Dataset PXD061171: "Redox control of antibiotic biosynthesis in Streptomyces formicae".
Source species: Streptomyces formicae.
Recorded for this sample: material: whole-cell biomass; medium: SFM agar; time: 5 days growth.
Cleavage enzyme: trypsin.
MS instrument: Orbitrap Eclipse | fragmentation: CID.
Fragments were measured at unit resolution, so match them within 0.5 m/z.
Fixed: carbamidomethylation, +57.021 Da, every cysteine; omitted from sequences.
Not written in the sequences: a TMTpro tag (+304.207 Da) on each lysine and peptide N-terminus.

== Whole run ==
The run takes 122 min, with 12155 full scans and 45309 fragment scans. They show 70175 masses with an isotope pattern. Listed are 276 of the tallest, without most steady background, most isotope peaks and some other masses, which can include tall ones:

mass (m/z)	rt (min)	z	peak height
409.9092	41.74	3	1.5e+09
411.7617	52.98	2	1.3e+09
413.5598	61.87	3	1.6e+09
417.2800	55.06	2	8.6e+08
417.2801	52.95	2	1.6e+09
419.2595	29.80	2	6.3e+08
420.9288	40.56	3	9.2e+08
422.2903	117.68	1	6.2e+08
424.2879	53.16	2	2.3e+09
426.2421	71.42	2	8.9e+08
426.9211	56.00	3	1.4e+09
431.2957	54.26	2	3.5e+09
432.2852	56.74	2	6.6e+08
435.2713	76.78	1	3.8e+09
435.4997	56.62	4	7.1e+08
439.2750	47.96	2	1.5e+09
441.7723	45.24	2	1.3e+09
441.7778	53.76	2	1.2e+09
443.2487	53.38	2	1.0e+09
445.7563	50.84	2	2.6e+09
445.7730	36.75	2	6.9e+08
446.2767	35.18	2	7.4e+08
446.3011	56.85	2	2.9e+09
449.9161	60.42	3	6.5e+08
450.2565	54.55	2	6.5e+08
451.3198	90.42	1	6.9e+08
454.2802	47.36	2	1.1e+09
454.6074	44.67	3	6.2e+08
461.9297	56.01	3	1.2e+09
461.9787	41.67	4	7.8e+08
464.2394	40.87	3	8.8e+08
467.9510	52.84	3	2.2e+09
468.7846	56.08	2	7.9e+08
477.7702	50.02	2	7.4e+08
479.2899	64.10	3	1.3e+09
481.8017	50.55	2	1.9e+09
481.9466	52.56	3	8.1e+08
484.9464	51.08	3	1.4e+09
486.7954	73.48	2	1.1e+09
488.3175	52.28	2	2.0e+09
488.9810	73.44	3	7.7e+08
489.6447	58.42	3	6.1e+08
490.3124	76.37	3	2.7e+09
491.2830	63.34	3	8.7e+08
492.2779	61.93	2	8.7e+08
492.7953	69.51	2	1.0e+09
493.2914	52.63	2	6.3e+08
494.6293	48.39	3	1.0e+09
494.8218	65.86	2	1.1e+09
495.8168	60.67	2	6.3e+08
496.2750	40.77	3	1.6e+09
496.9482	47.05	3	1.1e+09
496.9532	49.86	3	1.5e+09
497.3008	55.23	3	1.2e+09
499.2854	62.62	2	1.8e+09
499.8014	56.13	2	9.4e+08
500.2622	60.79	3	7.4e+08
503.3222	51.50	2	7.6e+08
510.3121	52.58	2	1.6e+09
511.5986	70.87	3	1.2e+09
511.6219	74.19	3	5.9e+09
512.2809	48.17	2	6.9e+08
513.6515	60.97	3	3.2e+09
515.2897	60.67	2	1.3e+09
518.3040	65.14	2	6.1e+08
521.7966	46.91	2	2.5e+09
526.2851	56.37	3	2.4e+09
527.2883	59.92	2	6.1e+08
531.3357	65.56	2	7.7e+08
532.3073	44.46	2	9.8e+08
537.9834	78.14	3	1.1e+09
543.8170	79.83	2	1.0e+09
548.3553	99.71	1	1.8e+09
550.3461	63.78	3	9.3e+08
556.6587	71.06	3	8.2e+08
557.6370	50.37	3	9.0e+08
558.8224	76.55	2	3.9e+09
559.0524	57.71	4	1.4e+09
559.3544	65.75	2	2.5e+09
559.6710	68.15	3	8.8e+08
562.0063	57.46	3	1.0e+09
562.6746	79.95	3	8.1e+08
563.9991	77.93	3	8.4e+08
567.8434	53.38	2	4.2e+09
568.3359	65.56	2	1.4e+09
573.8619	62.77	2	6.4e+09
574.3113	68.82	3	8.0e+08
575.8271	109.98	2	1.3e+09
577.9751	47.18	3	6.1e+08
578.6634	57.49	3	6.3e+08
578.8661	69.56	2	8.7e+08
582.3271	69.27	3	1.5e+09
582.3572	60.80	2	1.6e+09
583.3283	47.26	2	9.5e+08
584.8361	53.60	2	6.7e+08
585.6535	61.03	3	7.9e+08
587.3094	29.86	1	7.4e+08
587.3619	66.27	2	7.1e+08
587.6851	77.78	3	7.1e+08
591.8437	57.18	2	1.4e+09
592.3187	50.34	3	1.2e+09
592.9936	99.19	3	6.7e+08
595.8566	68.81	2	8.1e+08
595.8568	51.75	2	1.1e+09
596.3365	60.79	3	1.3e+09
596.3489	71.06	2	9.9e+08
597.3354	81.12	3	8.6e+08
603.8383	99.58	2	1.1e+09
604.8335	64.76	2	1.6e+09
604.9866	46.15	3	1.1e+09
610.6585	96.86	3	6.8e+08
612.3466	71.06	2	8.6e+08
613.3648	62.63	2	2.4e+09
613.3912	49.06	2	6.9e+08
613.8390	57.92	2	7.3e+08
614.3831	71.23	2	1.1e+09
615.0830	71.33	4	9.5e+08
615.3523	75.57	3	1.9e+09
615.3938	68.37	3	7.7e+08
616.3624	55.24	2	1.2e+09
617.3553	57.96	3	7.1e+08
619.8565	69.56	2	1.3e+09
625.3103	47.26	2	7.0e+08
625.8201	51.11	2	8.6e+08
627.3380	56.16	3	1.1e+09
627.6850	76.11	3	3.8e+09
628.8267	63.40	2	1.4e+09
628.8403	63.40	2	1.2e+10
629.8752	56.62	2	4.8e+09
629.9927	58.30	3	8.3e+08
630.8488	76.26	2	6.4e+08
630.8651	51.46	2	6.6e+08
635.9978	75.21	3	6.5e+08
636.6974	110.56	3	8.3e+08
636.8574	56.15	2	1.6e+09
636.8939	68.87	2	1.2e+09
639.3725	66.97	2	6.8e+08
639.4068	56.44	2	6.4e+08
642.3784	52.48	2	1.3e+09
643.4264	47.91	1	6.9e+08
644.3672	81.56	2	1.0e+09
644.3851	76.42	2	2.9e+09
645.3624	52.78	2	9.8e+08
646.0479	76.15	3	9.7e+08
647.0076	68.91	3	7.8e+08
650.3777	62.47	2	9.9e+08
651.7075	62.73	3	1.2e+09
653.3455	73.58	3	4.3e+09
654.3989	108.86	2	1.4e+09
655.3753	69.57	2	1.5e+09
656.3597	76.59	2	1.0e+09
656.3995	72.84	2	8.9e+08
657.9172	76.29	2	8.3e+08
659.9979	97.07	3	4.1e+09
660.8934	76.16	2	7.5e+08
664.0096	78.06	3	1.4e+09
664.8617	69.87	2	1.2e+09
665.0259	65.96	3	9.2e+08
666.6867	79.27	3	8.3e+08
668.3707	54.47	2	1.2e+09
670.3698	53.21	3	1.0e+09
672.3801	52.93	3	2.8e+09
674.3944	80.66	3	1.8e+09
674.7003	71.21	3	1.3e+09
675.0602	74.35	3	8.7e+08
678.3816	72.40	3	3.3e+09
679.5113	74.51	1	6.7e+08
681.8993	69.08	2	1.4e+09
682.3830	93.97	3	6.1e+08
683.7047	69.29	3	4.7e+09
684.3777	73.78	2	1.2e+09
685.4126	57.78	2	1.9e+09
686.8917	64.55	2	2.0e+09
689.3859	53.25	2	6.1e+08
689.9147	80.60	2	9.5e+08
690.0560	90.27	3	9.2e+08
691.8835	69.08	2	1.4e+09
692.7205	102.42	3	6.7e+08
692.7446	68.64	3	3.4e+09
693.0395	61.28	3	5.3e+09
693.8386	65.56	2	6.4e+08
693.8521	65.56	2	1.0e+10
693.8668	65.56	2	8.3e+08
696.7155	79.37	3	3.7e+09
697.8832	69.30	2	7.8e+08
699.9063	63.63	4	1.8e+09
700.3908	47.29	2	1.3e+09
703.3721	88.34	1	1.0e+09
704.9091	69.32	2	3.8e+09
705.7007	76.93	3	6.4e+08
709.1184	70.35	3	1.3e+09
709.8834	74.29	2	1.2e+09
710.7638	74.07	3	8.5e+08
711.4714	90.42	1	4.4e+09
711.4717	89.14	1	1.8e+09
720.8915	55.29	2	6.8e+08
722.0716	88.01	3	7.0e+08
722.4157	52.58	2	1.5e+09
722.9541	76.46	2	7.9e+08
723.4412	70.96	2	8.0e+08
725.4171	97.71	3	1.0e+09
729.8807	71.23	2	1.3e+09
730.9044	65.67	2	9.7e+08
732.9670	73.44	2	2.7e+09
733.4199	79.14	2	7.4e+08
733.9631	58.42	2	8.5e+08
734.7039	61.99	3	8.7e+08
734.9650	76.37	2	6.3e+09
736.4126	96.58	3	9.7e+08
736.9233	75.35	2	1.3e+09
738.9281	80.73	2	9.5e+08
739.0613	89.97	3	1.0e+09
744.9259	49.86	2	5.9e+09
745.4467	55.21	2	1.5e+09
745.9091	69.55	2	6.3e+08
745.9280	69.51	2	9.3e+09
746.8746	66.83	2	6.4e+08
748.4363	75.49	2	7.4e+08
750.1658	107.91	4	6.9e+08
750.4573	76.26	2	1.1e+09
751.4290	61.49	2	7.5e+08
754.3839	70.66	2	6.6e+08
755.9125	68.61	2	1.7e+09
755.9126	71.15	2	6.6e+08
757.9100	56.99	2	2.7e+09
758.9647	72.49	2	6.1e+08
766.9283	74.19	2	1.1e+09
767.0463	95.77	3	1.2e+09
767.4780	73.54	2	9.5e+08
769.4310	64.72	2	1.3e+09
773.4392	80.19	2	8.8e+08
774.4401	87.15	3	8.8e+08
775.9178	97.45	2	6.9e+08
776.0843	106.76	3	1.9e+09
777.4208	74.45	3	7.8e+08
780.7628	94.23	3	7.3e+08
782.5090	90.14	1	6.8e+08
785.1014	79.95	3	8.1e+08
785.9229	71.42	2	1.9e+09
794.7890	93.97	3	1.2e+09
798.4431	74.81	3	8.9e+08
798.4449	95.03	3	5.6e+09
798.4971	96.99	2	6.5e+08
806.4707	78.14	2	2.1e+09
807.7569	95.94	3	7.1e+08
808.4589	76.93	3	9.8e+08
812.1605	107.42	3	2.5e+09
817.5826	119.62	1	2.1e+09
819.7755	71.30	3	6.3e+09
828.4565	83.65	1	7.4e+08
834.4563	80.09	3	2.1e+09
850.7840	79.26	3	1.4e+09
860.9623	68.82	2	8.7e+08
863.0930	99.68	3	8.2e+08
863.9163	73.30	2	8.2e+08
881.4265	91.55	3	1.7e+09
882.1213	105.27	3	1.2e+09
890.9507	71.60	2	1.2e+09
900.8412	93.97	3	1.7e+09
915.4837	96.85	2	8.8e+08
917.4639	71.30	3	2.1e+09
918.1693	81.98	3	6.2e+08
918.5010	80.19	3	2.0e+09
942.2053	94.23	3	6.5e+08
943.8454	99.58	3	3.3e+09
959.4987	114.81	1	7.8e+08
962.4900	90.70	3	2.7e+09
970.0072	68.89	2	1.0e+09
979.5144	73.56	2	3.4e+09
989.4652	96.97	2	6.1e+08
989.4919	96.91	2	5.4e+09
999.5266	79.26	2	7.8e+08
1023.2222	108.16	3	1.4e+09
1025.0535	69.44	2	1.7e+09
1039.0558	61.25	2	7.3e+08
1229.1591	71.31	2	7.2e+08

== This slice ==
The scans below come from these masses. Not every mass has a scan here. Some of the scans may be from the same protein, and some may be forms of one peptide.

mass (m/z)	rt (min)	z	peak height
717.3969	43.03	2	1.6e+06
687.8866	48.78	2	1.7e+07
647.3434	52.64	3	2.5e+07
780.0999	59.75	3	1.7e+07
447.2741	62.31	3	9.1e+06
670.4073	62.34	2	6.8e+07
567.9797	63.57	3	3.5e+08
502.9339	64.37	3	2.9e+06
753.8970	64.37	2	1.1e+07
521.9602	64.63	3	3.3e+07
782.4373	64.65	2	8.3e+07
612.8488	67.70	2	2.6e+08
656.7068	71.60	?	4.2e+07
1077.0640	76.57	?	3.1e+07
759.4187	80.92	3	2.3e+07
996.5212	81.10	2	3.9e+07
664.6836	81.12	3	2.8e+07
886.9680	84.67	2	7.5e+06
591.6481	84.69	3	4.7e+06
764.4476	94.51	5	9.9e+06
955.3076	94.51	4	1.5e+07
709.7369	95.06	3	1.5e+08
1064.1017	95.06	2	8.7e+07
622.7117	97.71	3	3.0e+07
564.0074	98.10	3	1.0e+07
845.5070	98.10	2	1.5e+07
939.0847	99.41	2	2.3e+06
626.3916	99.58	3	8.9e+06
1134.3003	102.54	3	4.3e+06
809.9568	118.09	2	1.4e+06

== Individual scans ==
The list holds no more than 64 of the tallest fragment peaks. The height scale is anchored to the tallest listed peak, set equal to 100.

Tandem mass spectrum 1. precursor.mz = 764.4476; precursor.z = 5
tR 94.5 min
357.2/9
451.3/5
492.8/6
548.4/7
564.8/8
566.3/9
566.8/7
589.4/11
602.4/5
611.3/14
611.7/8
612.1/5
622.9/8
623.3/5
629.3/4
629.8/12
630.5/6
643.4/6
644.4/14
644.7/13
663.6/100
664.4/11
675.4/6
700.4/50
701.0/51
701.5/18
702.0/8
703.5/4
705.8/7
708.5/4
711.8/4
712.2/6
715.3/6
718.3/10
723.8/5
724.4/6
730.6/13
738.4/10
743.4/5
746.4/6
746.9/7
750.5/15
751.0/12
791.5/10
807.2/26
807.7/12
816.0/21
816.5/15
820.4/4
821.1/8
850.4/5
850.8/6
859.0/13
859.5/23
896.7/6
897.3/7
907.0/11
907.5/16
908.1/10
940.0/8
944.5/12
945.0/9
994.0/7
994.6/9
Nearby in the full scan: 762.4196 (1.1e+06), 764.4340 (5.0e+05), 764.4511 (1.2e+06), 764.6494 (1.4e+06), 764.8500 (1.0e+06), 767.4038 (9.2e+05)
Interpretation: VVVLDTAELDSAISLGVKPVGATHVEASK (0.99)
Protein: Vitamin B12 ABC transporter, B12-binding component BtuF (KY5_3634, A0A291QAK3)
Assigned peaks:
451.3	y1+
663.6	y14+++
700.4	y11++
738.4	y4+
859.5	b14++
907.0	b15-H2O++
944.5	b16++
994.6	y14++ or b17++

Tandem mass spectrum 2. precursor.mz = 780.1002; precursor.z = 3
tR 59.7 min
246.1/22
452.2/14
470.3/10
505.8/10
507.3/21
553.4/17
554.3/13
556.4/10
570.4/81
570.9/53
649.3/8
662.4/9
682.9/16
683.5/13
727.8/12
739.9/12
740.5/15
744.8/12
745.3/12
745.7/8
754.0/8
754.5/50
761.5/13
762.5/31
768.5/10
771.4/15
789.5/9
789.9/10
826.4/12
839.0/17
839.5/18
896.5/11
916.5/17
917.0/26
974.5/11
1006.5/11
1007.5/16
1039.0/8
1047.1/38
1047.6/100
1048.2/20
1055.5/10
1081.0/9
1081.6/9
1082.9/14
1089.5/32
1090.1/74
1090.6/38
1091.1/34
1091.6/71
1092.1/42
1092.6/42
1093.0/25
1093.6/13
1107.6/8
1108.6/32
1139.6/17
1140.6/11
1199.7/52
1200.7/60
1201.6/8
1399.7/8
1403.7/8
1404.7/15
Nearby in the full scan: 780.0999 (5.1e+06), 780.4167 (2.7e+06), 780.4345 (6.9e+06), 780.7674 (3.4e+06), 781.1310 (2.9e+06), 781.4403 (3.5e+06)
Interpretation: SDKAEPGANVVTSIDAR (0.99)
Protein: Cell division protein FtsI [Peptidoglycan synthetase] (KY5_2722c, A0A291Q7H5)
Assigned peaks:
246.1	y2+
470.3	b3++
505.8	b4++
507.3	b2+
570.4	b5++
662.4	y6+
682.9	b8++
739.9	b9++
761.5	y7+
789.9	b10++
839.5	b11++
916.5	y15++
974.5	y9+
1039.0	b15-NH3++
1047.1	b15++
1082.9	b16++
1139.6	b5+
1140.6	b5+ 13C
1199.7	y12+
1399.7	y14+

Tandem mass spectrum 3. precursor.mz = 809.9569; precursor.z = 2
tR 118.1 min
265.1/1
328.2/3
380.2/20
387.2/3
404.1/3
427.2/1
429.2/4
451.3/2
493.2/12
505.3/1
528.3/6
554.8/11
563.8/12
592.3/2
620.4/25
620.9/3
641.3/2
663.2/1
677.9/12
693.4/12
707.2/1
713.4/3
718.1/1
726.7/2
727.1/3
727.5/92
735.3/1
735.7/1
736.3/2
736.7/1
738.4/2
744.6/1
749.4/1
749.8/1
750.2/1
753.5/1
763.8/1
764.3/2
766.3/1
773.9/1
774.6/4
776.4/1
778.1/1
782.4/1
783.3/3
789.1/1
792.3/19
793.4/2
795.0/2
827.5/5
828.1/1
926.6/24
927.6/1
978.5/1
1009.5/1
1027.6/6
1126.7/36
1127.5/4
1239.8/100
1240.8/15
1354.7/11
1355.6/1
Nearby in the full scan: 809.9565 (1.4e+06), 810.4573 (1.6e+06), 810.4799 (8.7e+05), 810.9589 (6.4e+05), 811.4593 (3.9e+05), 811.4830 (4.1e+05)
Interpretation: none found

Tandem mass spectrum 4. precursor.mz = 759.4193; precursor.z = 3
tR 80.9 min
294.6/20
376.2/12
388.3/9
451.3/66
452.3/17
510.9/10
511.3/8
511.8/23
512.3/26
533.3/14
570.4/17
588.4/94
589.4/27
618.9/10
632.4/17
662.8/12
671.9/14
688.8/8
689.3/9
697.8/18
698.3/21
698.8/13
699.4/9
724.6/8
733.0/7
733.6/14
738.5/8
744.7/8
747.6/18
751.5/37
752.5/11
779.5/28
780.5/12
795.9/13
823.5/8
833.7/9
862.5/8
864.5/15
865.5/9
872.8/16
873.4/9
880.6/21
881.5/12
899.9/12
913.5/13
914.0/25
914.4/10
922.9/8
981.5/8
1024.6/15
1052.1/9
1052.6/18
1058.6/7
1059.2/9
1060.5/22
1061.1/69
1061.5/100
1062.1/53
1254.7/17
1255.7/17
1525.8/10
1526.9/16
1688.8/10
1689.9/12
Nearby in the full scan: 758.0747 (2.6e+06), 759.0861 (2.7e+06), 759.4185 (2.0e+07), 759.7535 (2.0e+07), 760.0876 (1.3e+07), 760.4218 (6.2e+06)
Interpretation: LDVFTTGTDSALYHK (0.99)
Protein: Putative sialidase (KY5_7050c, A0A291QKH3)
Assigned peaks:
376.2	y3++
451.3	y1+
452.3	y1+ 13C
510.9	b7-H2O++
511.8	y6++
533.3	b2+
570.4	y2-H2O+ or b8++
588.4	y2+
589.4	y2+ 13C
618.9	b9-H2O++
632.4	b3+
697.8	b11-H2O++
751.5	y3+
752.5	y3+ 13C
779.5	b4+
780.5	b4+ 13C
862.5	b5-H2O+
864.5	y4+
865.5	y4+ 13C
872.8	y13++
880.6	b5+
881.5	b5+ 13C
914.0	b14++
981.5	b6+
1254.7	b9+
1255.7	b9+ 13C
1525.8	b12+
1688.8	b13+
1689.9	b13+ 13C

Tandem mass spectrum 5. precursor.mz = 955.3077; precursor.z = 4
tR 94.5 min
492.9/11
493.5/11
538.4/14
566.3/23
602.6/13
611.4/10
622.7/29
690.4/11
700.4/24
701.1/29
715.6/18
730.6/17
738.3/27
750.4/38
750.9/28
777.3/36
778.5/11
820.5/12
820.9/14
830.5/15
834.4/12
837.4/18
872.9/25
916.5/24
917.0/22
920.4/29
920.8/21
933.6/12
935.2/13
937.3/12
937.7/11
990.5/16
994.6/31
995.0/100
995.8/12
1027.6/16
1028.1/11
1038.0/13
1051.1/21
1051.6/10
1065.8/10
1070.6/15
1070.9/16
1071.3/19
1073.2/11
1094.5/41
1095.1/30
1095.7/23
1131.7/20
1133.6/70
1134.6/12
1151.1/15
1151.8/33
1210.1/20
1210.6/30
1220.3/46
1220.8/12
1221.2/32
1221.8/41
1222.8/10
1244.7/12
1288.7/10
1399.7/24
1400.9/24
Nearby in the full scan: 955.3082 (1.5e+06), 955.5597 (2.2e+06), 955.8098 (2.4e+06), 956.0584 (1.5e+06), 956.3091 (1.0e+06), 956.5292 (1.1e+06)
Interpretation: VVVLDTAELDSAISLGVKPVGATHVEASK (0.99)
Protein: Vitamin B12 ABC transporter, B12-binding component BtuF (KY5_3634, A0A291QAK3)
Assigned peaks:
538.4	y2+
602.6	b3+ or y9++
715.6	b4+
738.3	y4+
820.5	y5-NH3+ or y19+++
830.5	b5+
837.4	y5+
916.5	y12++ or b15++
995.0	y14++
1051.1	y15++
1095.1	y16++
1131.7	b8+
1151.1	y17++
1210.1	b18++
1244.7	b9+
1399.7	y11+
1400.9	y11+ 13C

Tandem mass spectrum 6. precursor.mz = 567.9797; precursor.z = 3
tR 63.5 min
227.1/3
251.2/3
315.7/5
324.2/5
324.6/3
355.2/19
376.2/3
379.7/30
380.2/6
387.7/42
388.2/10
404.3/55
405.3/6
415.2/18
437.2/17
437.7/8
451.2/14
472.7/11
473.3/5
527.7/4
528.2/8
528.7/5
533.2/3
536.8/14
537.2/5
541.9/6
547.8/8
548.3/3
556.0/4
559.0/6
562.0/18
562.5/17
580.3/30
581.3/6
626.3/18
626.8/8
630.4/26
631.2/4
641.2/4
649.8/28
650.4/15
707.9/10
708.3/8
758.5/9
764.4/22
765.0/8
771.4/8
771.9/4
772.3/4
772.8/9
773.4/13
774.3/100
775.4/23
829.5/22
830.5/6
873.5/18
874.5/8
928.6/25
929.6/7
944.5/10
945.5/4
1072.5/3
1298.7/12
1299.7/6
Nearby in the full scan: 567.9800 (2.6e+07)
Interpretation: GHFGVAAEFGHIR (0.25)
Protein: Glucokinase (KY5_2111c, A0A291Q5Y2), if the peptide is right
Assigned peaks:
379.7	y6++
415.2	y7++
437.2	b6++
451.2	y8++
472.7	b7++
537.2	b8++
562.0	prec-H2O+++
630.4	b10-H2O++
707.9	b11++
758.5	y6+
764.4	b12++
829.5	y7+
830.5	y7+ 13C
873.5	b6+
874.5	b6+ 13C
944.5	b7+
945.5	b7+ 13C

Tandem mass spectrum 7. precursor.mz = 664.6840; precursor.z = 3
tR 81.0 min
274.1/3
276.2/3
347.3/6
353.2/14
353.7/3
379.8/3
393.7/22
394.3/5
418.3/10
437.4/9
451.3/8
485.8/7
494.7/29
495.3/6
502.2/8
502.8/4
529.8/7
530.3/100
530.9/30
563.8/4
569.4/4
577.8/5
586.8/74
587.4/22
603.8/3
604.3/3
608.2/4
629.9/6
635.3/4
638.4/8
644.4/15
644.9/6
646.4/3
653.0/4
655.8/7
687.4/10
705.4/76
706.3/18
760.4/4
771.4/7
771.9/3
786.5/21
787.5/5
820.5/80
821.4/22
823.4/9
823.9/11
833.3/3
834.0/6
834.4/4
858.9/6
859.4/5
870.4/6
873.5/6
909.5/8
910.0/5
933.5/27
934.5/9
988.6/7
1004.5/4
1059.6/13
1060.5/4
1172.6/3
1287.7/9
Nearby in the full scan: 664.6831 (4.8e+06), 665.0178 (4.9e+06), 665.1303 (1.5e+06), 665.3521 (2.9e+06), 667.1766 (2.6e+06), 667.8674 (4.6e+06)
Interpretation: LGPDVSDALDPNFATR (0.99)
Protein: N-Acetyl-D-glucosamine ABC transport system, sugar-binding protein (KY5_5558c, A0A291QGC8)
Assigned peaks:
276.2	y2+
347.3	y3+
353.2	y6++
393.7	b5++
418.3	b1+
437.4	b6++
502.8	y9++
530.3	b8++
577.8	b9-H2O++
586.8	b9++
603.8	y11++
644.4	b10++ or y12-H2O++
687.4	b4+
705.4	y6+
706.3	y6+ 13C
786.5	b5+
787.5	b5+ 13C
820.5	y7+
821.4	y7+ 13C
823.9	b13++
858.9	b14++
873.5	b6+
909.5	b15++
933.5	y8+
934.5	y8+ 13C
988.6	b7+
1004.5	y9+
1059.6	b8+
1060.5	b8+ 13C
1172.6	b9+
1287.7	b10+

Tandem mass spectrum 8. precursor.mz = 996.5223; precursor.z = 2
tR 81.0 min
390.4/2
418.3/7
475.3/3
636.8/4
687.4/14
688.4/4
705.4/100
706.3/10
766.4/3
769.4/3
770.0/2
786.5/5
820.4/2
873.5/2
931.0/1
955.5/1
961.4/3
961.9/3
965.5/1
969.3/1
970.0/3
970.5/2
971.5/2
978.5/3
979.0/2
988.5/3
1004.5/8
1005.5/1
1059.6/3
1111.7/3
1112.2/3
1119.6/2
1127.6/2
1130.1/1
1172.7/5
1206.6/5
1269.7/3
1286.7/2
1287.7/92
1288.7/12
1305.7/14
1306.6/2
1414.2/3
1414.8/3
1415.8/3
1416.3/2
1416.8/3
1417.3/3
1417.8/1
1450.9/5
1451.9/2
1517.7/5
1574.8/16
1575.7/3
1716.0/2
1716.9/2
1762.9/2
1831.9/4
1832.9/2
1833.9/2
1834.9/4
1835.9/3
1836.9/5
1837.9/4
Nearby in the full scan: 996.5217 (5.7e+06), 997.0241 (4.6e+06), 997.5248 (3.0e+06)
Same neutral mass as scan 7, in a different charge state and at about the same time. The peaks in common include scan 7's b6+, b7+, b8+, b9+, b10+, y6+, y7+ and y9+.
Interpretation: LGPDVSDALDPNFATR (0.99)
Protein: N-Acetyl-D-glucosamine ABC transport system, sugar-binding protein (KY5_5558c, A0A291QGC8)
Assigned peaks:
390.4	a1+
418.3	b1+
475.3	b2+
687.4	b4+
705.4	y6+
706.3	y6+ 13C
769.4	b5-NH3+
786.5	b5+
820.4	y7+
873.5	b6+
970.5	b7-H2O+
988.5	b7+
1004.5	y9+
1005.5	y9+ 13C
1059.6	b8+
1119.6	y10+
1172.7	b9+
1206.6	y11+
1269.7	b10-H2O+
1287.7	b10+
1305.7	y12+
1306.6	y12+ 13C
1517.7	y14+
1574.8	y15+
1575.7	y15+ 13C
1716.9	b14+

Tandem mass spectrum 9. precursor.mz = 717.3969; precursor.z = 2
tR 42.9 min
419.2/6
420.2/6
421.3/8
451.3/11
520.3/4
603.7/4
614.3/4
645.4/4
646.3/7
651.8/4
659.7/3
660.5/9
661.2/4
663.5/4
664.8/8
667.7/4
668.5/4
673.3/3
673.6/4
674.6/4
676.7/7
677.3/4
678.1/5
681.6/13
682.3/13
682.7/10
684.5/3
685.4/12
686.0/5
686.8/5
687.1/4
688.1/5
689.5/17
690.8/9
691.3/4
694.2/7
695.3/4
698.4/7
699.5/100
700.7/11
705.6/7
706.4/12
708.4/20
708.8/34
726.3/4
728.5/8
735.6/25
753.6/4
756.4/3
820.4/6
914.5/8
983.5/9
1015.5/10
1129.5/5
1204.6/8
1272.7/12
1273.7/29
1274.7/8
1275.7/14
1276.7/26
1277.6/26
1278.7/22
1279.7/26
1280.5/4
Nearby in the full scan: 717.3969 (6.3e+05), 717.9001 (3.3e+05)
Interpretation: NTGENYK (0.99)
Protein: Cell division protein FtsI [Peptidoglycan synthetase] (KY5_2722c, A0A291Q7H5)
Assigned peaks:
419.2	b1+
451.3	y1+
520.3	b2+
614.3	y2+
689.5	b4-NH3+
706.4	b4+
708.8	prec-H2O++
728.5	y3+
820.4	b5+
914.5	y5+
983.5	b6+
1015.5	y6+

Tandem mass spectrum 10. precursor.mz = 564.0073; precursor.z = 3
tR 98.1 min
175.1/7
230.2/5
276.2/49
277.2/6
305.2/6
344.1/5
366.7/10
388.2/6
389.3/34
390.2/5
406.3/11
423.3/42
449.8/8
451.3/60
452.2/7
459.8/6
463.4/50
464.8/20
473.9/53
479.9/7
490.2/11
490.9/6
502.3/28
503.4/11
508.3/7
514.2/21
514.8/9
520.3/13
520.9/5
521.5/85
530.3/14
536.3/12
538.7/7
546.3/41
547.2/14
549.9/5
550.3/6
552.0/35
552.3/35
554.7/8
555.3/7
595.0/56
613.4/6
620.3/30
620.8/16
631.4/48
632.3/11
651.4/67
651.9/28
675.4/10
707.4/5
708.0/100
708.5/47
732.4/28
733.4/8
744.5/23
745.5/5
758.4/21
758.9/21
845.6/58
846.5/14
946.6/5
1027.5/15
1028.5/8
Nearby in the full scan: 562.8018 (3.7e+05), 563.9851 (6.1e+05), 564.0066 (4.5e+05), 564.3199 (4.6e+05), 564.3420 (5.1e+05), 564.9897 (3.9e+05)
Interpretation: EQLGITLELLTR (0.99)
Protein: Putative cytochrome P450 hydroxylase (KY5_6401, A0A291QI70)
Assigned peaks:
175.1	y1+
276.2	y2+
366.7	b4++
389.3	y3+
390.2	y3+ 13C
406.3	a1+
423.3	y7++
464.8	b6-H2O++
473.9	b6++
479.9	y8++
502.3	y4+
503.4	y4+ 13C
508.3	y9++
521.5	b7-H2O++
530.3	b7++
595.0	b8++
613.4	y5-H2O+
631.4	y5+
632.3	y5+ 13C
651.4	b9++
675.4	b3+
708.0	b10++
732.4	b4+
733.4	b4+ 13C
744.5	y6+
745.5	y6+ 13C
758.4	b11++
845.6	y7+ or b5+
946.6	b6+

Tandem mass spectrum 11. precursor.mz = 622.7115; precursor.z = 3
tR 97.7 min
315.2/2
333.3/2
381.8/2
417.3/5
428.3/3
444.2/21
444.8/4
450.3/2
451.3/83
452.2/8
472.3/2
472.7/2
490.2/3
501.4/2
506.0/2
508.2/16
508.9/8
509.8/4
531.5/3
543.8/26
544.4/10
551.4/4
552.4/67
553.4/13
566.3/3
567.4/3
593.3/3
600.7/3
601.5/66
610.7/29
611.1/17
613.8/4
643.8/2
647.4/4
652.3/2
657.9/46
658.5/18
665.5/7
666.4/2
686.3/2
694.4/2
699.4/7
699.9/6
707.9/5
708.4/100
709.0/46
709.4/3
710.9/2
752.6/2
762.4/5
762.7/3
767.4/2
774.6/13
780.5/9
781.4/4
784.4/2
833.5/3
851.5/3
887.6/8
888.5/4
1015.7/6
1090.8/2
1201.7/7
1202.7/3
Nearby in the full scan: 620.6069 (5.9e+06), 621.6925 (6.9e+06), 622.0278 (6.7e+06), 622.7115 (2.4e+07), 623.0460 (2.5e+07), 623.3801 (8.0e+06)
Interpretation: ILDQLQADLTK (0.99)
Protein: Vitamin B12 ABC transporter, B12-binding component BtuF (KY5_3634, A0A291QAK3)
Assigned peaks:
444.2	b5++
451.3	y1+
452.2	y1+ 13C
490.2	y6++
508.2	b6++
531.5	b2+
543.8	b7++
552.4	y2+
553.4	y2+ 13C
601.5	b8++
610.7	y8++
647.4	y3-H2O+
657.9	b9++
665.5	y3+
666.4	y3+ 13C
708.4	b10++
774.6	b4+
780.5	y4+
781.4	y4+ 13C
851.5	y5+
887.6	b5+
888.5	b5+ 13C
1015.7	b6+
1201.7	b8+
1202.7	b8+ 13C

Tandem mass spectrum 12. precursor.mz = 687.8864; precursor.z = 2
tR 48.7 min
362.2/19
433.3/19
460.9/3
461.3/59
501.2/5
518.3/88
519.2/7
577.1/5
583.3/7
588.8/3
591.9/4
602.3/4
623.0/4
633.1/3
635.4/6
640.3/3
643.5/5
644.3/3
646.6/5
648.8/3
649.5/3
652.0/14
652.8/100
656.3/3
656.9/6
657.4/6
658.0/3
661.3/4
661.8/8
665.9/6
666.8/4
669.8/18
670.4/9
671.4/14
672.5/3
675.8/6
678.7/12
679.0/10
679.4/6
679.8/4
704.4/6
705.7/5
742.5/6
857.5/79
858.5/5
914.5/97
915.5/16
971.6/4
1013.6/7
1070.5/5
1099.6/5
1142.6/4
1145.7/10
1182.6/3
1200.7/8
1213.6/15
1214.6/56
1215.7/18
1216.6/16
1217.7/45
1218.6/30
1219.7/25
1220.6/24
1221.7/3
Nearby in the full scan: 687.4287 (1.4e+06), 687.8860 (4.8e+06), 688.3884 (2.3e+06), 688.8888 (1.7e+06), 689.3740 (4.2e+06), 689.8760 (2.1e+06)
Interpretation: GVPIADNQTR (0.99)
Protein: Cell division protein FtsI [Peptidoglycan synthetase] (KY5_2722c, A0A291Q7H5)
Assigned peaks:
362.2	b1+
433.3	a2+
461.3	b2+
501.2	y4-NH3+
518.3	y4+
519.2	y4+ 13C
643.5	a4+
671.4	b4+
672.5	b4+ 13C
678.7	prec-H2O++
704.4	y6+
742.5	b5+
857.5	b6+
858.5	b6+ 13C
914.5	y8+
915.5	y8+ 13C
971.6	b7+
1013.6	y9+
1099.6	b8+
1182.6	b9-H2O+
1200.7	b9+

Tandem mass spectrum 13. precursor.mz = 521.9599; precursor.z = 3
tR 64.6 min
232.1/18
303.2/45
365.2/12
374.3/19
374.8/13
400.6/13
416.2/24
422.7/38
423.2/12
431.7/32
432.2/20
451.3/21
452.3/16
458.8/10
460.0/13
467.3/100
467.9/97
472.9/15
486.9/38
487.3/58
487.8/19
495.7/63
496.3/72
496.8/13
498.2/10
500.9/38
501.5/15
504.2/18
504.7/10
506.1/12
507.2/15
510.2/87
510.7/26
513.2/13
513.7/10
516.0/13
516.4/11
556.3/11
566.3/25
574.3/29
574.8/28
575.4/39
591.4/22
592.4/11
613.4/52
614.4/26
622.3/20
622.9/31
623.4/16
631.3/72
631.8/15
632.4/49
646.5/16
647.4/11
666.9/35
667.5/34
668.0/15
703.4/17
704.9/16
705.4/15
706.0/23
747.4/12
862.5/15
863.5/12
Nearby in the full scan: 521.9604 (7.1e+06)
Interpretation: VELTDAGGTLAGR (0.99)
Protein: Putative oxygenase subunit (KY5_5431, A0A291QFF6)
Assigned peaks:
232.1	y2+
303.2	y3+
416.2	y4+
460.0	y10++
467.3	b6++
486.9	b7-H2O++
496.3	b7++
516.4	y11++
574.3	y6+
574.8	b9++
631.3	y7+ or b10++
646.5	b3+
666.9	b11++
747.4	b4+
862.5	b5+

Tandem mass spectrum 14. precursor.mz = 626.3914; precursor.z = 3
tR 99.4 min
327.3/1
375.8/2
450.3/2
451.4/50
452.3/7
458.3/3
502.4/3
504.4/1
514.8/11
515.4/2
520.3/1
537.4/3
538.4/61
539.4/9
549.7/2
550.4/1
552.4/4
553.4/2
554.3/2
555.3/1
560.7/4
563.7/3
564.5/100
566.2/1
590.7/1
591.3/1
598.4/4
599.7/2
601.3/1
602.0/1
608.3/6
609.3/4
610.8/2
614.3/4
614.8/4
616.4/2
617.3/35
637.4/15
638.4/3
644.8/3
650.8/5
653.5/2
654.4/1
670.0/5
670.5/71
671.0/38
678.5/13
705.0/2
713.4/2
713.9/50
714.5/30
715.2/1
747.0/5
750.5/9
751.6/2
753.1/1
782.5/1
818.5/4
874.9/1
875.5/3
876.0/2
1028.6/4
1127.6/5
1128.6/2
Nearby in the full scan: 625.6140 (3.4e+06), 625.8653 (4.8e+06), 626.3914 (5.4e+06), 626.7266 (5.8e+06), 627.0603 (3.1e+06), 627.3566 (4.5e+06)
Interpretation: DLLGDPLVLVSK (0.99)
Protein: Macromolecule metabolism, macromolecule synthesis, modification, proteins and peptides-translation and modification (KY5_0511, A0A291Q1C8)
Assigned peaks:
451.4	y1+
452.3	y1+ 13C
458.3	b6++
514.8	b7++
538.4	y2+
539.4	y2+ 13C
564.5	b8++
616.4	y9++
637.4	y3+
638.4	y3+ 13C
670.5	b10++
705.0	b11-H2O++
713.9	b11++
750.5	y4+
751.6	y4+ 13C
818.5	b5+
1028.6	b7+
1127.6	b8+
1128.6	b8+ 13C

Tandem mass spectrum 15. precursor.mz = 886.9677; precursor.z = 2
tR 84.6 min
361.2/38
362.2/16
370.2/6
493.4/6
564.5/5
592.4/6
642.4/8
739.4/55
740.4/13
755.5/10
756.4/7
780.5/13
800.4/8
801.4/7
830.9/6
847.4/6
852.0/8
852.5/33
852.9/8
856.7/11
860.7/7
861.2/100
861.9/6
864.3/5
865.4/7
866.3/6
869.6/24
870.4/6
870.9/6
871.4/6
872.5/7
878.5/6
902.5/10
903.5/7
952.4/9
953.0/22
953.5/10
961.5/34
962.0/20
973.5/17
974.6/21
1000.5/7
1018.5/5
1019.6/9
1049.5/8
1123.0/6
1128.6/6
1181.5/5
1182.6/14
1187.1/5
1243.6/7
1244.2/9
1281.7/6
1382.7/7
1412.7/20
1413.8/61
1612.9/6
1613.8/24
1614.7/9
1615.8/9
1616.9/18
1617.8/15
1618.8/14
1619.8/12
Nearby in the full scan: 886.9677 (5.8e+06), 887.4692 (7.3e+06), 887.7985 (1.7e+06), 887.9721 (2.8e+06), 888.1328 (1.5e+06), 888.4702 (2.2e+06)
Interpretation: STVYFAPNIDWR (0.90)
Protein: Glucokinase (KY5_2111c, A0A291Q5Y2)
Assigned peaks:
361.2	y2+
493.4	b2+
564.5	a3+
592.4	b3+
755.5	b4+
800.4	y6+
871.4	y7+
902.5	b5+
903.5	b5+ 13C
973.5	b6+
1000.5	y8-H2O+
1018.5	y8+
1181.5	y9+
1412.7	b10+

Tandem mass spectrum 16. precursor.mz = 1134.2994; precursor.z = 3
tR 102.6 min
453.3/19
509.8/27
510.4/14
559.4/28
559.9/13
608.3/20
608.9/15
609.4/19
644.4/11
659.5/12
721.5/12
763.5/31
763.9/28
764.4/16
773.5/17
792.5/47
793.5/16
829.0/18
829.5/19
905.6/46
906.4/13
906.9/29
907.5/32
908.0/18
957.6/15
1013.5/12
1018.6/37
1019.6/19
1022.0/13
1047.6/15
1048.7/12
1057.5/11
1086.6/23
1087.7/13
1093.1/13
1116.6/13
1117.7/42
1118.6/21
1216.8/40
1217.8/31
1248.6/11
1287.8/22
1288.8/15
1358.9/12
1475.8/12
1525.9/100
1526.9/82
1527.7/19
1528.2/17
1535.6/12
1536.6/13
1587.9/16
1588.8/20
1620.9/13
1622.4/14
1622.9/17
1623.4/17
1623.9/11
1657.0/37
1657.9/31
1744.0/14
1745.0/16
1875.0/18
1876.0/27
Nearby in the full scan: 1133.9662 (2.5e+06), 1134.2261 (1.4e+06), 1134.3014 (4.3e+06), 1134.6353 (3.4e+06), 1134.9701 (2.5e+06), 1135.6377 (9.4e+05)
Interpretation: none found

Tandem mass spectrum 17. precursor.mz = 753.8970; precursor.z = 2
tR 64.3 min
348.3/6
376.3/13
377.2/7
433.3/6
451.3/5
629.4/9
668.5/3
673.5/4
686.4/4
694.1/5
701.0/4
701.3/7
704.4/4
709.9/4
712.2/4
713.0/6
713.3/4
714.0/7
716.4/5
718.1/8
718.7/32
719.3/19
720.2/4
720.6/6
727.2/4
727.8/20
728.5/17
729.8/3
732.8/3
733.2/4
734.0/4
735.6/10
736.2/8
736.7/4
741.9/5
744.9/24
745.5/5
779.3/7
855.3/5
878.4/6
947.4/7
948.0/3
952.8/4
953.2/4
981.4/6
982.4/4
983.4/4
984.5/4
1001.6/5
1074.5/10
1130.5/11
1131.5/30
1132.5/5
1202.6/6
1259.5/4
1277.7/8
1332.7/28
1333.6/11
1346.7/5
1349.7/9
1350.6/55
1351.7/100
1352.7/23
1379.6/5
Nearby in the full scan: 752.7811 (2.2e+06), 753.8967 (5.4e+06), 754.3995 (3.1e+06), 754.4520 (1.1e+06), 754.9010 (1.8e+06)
Interpretation: AGPVVSWESDR (0.99)
Protein: Putative sialidase (KY5_7050c, A0A291QKH3)
Assigned peaks:
348.3	a1+
376.3	b1+
377.2	y3+
433.3	b2+
629.4	b4+
728.5	b5+
744.9	prec-H2O++
779.3	y6+
878.4	y7+
1001.6	b7+
1074.5	y9+
1130.5	b8+
1131.5	y10+
1132.5	y10+ 13C
1332.7	b10+
1333.6	b10+ 13C

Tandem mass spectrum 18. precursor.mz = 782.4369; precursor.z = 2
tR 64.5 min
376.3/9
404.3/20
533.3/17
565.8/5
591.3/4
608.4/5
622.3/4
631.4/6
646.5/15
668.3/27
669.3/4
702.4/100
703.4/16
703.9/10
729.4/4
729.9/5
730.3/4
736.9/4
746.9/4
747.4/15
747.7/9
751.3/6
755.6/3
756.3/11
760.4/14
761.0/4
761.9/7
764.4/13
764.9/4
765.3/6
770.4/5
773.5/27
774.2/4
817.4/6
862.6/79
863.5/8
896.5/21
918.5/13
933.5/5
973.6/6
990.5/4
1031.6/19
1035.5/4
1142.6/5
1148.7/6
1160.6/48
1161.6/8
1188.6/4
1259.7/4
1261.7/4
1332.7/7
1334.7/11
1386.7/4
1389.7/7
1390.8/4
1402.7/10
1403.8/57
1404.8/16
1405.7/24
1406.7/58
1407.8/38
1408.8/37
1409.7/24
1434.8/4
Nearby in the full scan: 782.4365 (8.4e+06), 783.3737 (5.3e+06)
Same neutral mass as scan 13, at another charge and at about the same time. Shared peaks include that scan's b3+, b4+ and b5+.
Interpretation: VELTDAGGTLAGR (0.99)
Protein: Putative oxygenase subunit (KY5_5431, A0A291QFF6)
Assigned peaks:
376.3	a1+
404.3	b1+
533.3	b2+
631.4	y7+
646.5	b3+
702.4	y8+
703.4	y8+ 13C
729.4	b4-H2O+
747.4	b4+
773.5	prec-H2O++
817.4	y9+
862.6	b5+
863.5	b5+ 13C
918.5	y10+
933.5	b6+
973.6	b7-NH3+
990.5	b7+
1031.6	y11+
1142.6	y12-H2O+
1148.7	b9+
1160.6	y12+
1161.6	y12+ 13C
1261.7	b10+
1332.7	b11+
1389.7	b12+
1390.8	b12+ 13C

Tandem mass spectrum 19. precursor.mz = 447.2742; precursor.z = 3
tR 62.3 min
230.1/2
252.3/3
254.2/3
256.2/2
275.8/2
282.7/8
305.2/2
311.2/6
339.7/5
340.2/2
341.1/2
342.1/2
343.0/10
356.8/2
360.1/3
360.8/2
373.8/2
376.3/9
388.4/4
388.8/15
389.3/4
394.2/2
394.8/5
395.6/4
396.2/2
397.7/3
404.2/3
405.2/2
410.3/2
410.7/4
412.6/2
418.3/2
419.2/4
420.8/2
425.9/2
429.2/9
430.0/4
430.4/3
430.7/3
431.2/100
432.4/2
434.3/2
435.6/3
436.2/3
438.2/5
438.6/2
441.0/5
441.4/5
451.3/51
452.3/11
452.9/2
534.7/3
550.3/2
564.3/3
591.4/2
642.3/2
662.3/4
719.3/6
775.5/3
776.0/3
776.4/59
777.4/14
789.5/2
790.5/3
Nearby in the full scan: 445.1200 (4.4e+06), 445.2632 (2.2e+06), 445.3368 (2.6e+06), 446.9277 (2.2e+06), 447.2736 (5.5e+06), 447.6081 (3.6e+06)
Interpretation: DELGGIK (0.90); else ALDDGLK (0.05)
Protein: Vitamin B12 ABC transporter, B12-binding component BtuF (KY5_3634, A0A291QAK3)
Assigned peaks (best match):
339.7	y4++
388.8	b5++
451.3	y1+
452.3	y1+ 13C
564.3	y2+
662.3	b3+
719.3	b4+
776.4	b5+
777.4	b5+ 13C

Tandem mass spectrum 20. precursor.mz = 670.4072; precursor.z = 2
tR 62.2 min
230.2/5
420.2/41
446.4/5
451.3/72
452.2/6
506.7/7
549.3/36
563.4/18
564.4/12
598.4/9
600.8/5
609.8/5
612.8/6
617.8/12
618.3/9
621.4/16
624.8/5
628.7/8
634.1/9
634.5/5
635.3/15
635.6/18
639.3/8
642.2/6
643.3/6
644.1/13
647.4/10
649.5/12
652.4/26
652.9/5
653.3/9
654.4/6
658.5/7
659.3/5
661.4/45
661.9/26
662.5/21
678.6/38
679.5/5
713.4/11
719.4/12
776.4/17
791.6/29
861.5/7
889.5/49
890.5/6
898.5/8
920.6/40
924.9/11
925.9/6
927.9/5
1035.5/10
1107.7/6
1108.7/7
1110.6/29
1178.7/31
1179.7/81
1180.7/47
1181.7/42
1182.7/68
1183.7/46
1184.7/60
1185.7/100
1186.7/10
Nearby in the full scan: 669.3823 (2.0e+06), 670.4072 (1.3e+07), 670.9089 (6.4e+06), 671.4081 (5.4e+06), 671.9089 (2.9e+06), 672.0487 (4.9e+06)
Same neutral mass as scan 19, at another charge and at about the same time. The peaks in common include scan 19's b4+, b5+, y1+ and y2+.
Interpretation: DELGGIK (0.99)
Protein: Vitamin B12 ABC transporter, B12-binding component BtuF (KY5_3634, A0A291QAK3)
Assigned peaks:
420.2	b1+
451.3	y1+
452.2	y1+ 13C
549.3	b2+
564.4	y2+
621.4	y3+
634.5	a3+
661.4	prec-H2O++
678.6	y4+
679.5	y4+ 13C
719.4	b4+
776.4	b5+
791.6	y5+
861.5	a6+
889.5	b6+
890.5	b6+ 13C
920.6	y6+

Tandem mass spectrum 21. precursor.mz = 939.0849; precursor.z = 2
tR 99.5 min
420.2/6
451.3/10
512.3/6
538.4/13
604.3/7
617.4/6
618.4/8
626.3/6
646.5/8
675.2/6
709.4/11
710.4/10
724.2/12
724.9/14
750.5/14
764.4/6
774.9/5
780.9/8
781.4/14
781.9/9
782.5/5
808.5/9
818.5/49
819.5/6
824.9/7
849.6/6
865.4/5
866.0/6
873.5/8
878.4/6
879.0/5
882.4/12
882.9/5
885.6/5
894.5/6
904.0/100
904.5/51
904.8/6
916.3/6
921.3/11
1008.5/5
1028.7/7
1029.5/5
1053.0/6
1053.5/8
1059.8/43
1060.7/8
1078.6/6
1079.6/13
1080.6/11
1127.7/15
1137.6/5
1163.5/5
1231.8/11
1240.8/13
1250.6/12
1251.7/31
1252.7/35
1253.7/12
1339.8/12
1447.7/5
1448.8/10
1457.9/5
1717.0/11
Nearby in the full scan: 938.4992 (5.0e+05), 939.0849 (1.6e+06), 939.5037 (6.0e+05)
Same neutral mass as scan 14, at another charge and at about the same time. Recurring here: that scan's b5+, b7+, b8+, y1+, y2+ and y4+.
Interpretation: DLLGDPLVLVSK (0.99)
Protein: Macromolecule metabolism, macromolecule synthesis, modification, proteins and peptides-translation and modification (KY5_0511, A0A291Q1C8)
Assigned peaks:
420.2	b1+
451.3	y1+
538.4	y2+
618.4	a3+
646.5	b3+
750.5	y4+
818.5	b5+
819.5	b5+ 13C
849.6	y5+
1028.7	b7+
1029.5	b7+ 13C
1059.8	y7+
1060.7	y7+ 13C
1127.7	b8+
1231.8	y9+
1240.8	b9+
1339.8	b10+
1457.9	y11+

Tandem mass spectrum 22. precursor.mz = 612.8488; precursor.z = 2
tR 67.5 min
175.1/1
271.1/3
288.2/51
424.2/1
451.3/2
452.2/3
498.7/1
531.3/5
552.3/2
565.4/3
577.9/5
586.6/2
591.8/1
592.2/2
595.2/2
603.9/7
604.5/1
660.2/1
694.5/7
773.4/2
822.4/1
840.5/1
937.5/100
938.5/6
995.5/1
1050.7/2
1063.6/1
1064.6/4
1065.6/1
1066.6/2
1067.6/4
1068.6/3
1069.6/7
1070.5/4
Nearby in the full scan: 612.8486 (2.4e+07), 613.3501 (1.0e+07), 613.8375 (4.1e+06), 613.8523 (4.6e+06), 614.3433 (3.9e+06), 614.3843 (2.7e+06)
Interpretation: FIEGADIR (0.99)
Protein: Vitamin B12 ABC transporter, B12-binding component BtuF (KY5_3634, A0A291QAK3)
Assigned peaks:
175.1	y1+
271.1	y2-NH3+
288.2	y2+
452.2	b1+
531.3	y5+
565.4	b2+
603.9	prec-H2O++
694.5	b3+
937.5	b6+
938.5	b6+ 13C
1050.7	b7+

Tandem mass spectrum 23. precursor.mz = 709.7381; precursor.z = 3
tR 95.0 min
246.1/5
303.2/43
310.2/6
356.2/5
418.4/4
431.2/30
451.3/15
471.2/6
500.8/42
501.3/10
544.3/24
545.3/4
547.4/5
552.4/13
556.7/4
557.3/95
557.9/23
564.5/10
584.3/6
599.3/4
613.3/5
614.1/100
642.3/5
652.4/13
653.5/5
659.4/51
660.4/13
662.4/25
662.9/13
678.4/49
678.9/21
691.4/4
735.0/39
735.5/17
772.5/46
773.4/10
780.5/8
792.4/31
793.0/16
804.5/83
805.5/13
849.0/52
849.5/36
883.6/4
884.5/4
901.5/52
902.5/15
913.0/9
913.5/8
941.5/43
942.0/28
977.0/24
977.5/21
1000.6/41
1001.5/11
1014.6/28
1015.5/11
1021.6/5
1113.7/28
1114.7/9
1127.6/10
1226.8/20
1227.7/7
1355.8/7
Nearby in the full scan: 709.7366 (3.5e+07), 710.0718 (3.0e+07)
Interpretation: LEAGEPVLLEIDLQGAR (0.99)
Protein: Guanylate kinase (gmk, A0A291Q3D7)
Assigned peaks:
246.1	y2+
303.2	y3+
418.4	b1+
431.2	y4+
451.3	y8++
500.8	b7++
544.3	y5+
545.3	y5+ 13C
547.4	b2+
557.3	b8++
564.5	y10++
614.1	y11++ or b9++
642.3	y6-NH3+
659.4	y6+
660.4	y6+ 13C
662.4	y12++
678.4	b10++
735.0	b11++
772.5	y7+
773.4	y7+ 13C
792.4	b12++
804.5	b5+
805.5	b5+ 13C
849.0	b13++
901.5	y8+ or b6+
913.0	b14++
941.5	b15++
977.0	b16++
1000.6	b7+
1001.5	b7+ 13C
1014.6	y9+
1015.5	y9+ 13C
1113.7	b8+
1114.7	b8+ 13C
1127.6	y10+
1226.8	y11+ or b9+
1355.8	b10+

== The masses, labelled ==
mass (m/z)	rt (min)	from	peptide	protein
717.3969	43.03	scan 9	NTGENYK	Cell division protein FtsI [Peptidoglycan synthetase] (A0A291Q7H5)
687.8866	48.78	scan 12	GVPIADNQTR	Cell division protein FtsI [Peptidoglycan synthetase] (A0A291Q7H5)
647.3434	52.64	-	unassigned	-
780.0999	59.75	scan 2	SDKAEPGANVVTSIDAR	Cell division protein FtsI [Peptidoglycan synthetase] (A0A291Q7H5)
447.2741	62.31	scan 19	DELGGIK	Vitamin B12 ABC transporter, B12-binding component BtuF (A0A291QAK3)
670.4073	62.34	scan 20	DELGGIK	Vitamin B12 ABC transporter, B12-binding component BtuF (A0A291QAK3)
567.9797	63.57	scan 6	GHFGVAAEFGHIR (only a guess)	Glucokinase (A0A291Q5Y2), if the peptide is right
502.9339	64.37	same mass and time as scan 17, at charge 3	AGPVVSWESDR	Putative sialidase (A0A291QKH3)
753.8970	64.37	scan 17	AGPVVSWESDR	Putative sialidase (A0A291QKH3)
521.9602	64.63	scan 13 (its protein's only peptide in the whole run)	VELTDAGGTLAGR	Putative oxygenase subunit (A0A291QFF6) (rests on one peptide)
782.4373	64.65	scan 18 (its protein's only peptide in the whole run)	VELTDAGGTLAGR	Putative oxygenase subunit (A0A291QFF6) (rests on one peptide)
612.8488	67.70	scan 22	FIEGADIR	Vitamin B12 ABC transporter, B12-binding component BtuF (A0A291QAK3)
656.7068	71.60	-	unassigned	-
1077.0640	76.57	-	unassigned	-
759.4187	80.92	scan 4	LDVFTTGTDSALYHK	Putative sialidase (A0A291QKH3)
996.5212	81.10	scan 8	LGPDVSDALDPNFATR	N-Acetyl-D-glucosamine ABC transport system, sugar-binding protein (A0A291QGC8)
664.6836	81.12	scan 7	LGPDVSDALDPNFATR	N-Acetyl-D-glucosamine ABC transport system, sugar-binding protein (A0A291QGC8)
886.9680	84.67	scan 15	STVYFAPNIDWR	Glucokinase (A0A291Q5Y2)
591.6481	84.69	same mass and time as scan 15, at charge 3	STVYFAPNIDWR	Glucokinase (A0A291Q5Y2)
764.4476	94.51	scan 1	VVVLDTAELDSAISLGVKPVGATHVEASK	Vitamin B12 ABC transporter, B12-binding component BtuF (A0A291QAK3)
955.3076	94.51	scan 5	VVVLDTAELDSAISLGVKPVGATHVEASK	Vitamin B12 ABC transporter, B12-binding component BtuF (A0A291QAK3)
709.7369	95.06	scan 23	LEAGEPVLLEIDLQGAR	gmk
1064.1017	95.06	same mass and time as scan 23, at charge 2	LEAGEPVLLEIDLQGAR	gmk
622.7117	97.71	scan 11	ILDQLQADLTK	Vitamin B12 ABC transporter, B12-binding component BtuF (A0A291QAK3)
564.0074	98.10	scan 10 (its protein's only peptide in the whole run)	EQLGITLELLTR	Putative cytochrome P450 hydroxylase (A0A291QI70) (rests on one peptide)
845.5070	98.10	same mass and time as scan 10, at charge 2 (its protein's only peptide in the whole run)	EQLGITLELLTR	Putative cytochrome P450 hydroxylase (A0A291QI70) (rests on one peptide)
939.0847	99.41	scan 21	DLLGDPLVLVSK	Macromolecule metabolism, macromolecule synthesis, modification, proteins and peptides-translation and modification (A0A291Q1C8)
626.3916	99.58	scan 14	DLLGDPLVLVSK	Macromolecule metabolism, macromolecule synthesis, modification, proteins and peptides-translation and modification (A0A291Q1C8)
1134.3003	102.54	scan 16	unassigned	-
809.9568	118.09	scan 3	unassigned	-

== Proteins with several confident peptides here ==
- Scans 1, 5, 11, 19, 20 and 22: 4 peptides of Vitamin B12 ABC transporter, B12-binding component BtuF (KY5_3634, A0A291QAK3). These scans cover residues 63-91, 100-106, 208-215 and 315-325 of its 331 residues.
- Scans 2, 9 and 12: 3 peptides of Cell division protein FtsI [Peptidoglycan synthetase] (KY5_2722c, A0A291Q7H5). These scans cover residues 72-81, 249-265 and 288-294 of its 724 residues.
- Scans 4 and 17: 2 peptides of Putative sialidase (KY5_7050c, A0A291QKH3). These scans cover residues 275-300 of its 620 residues.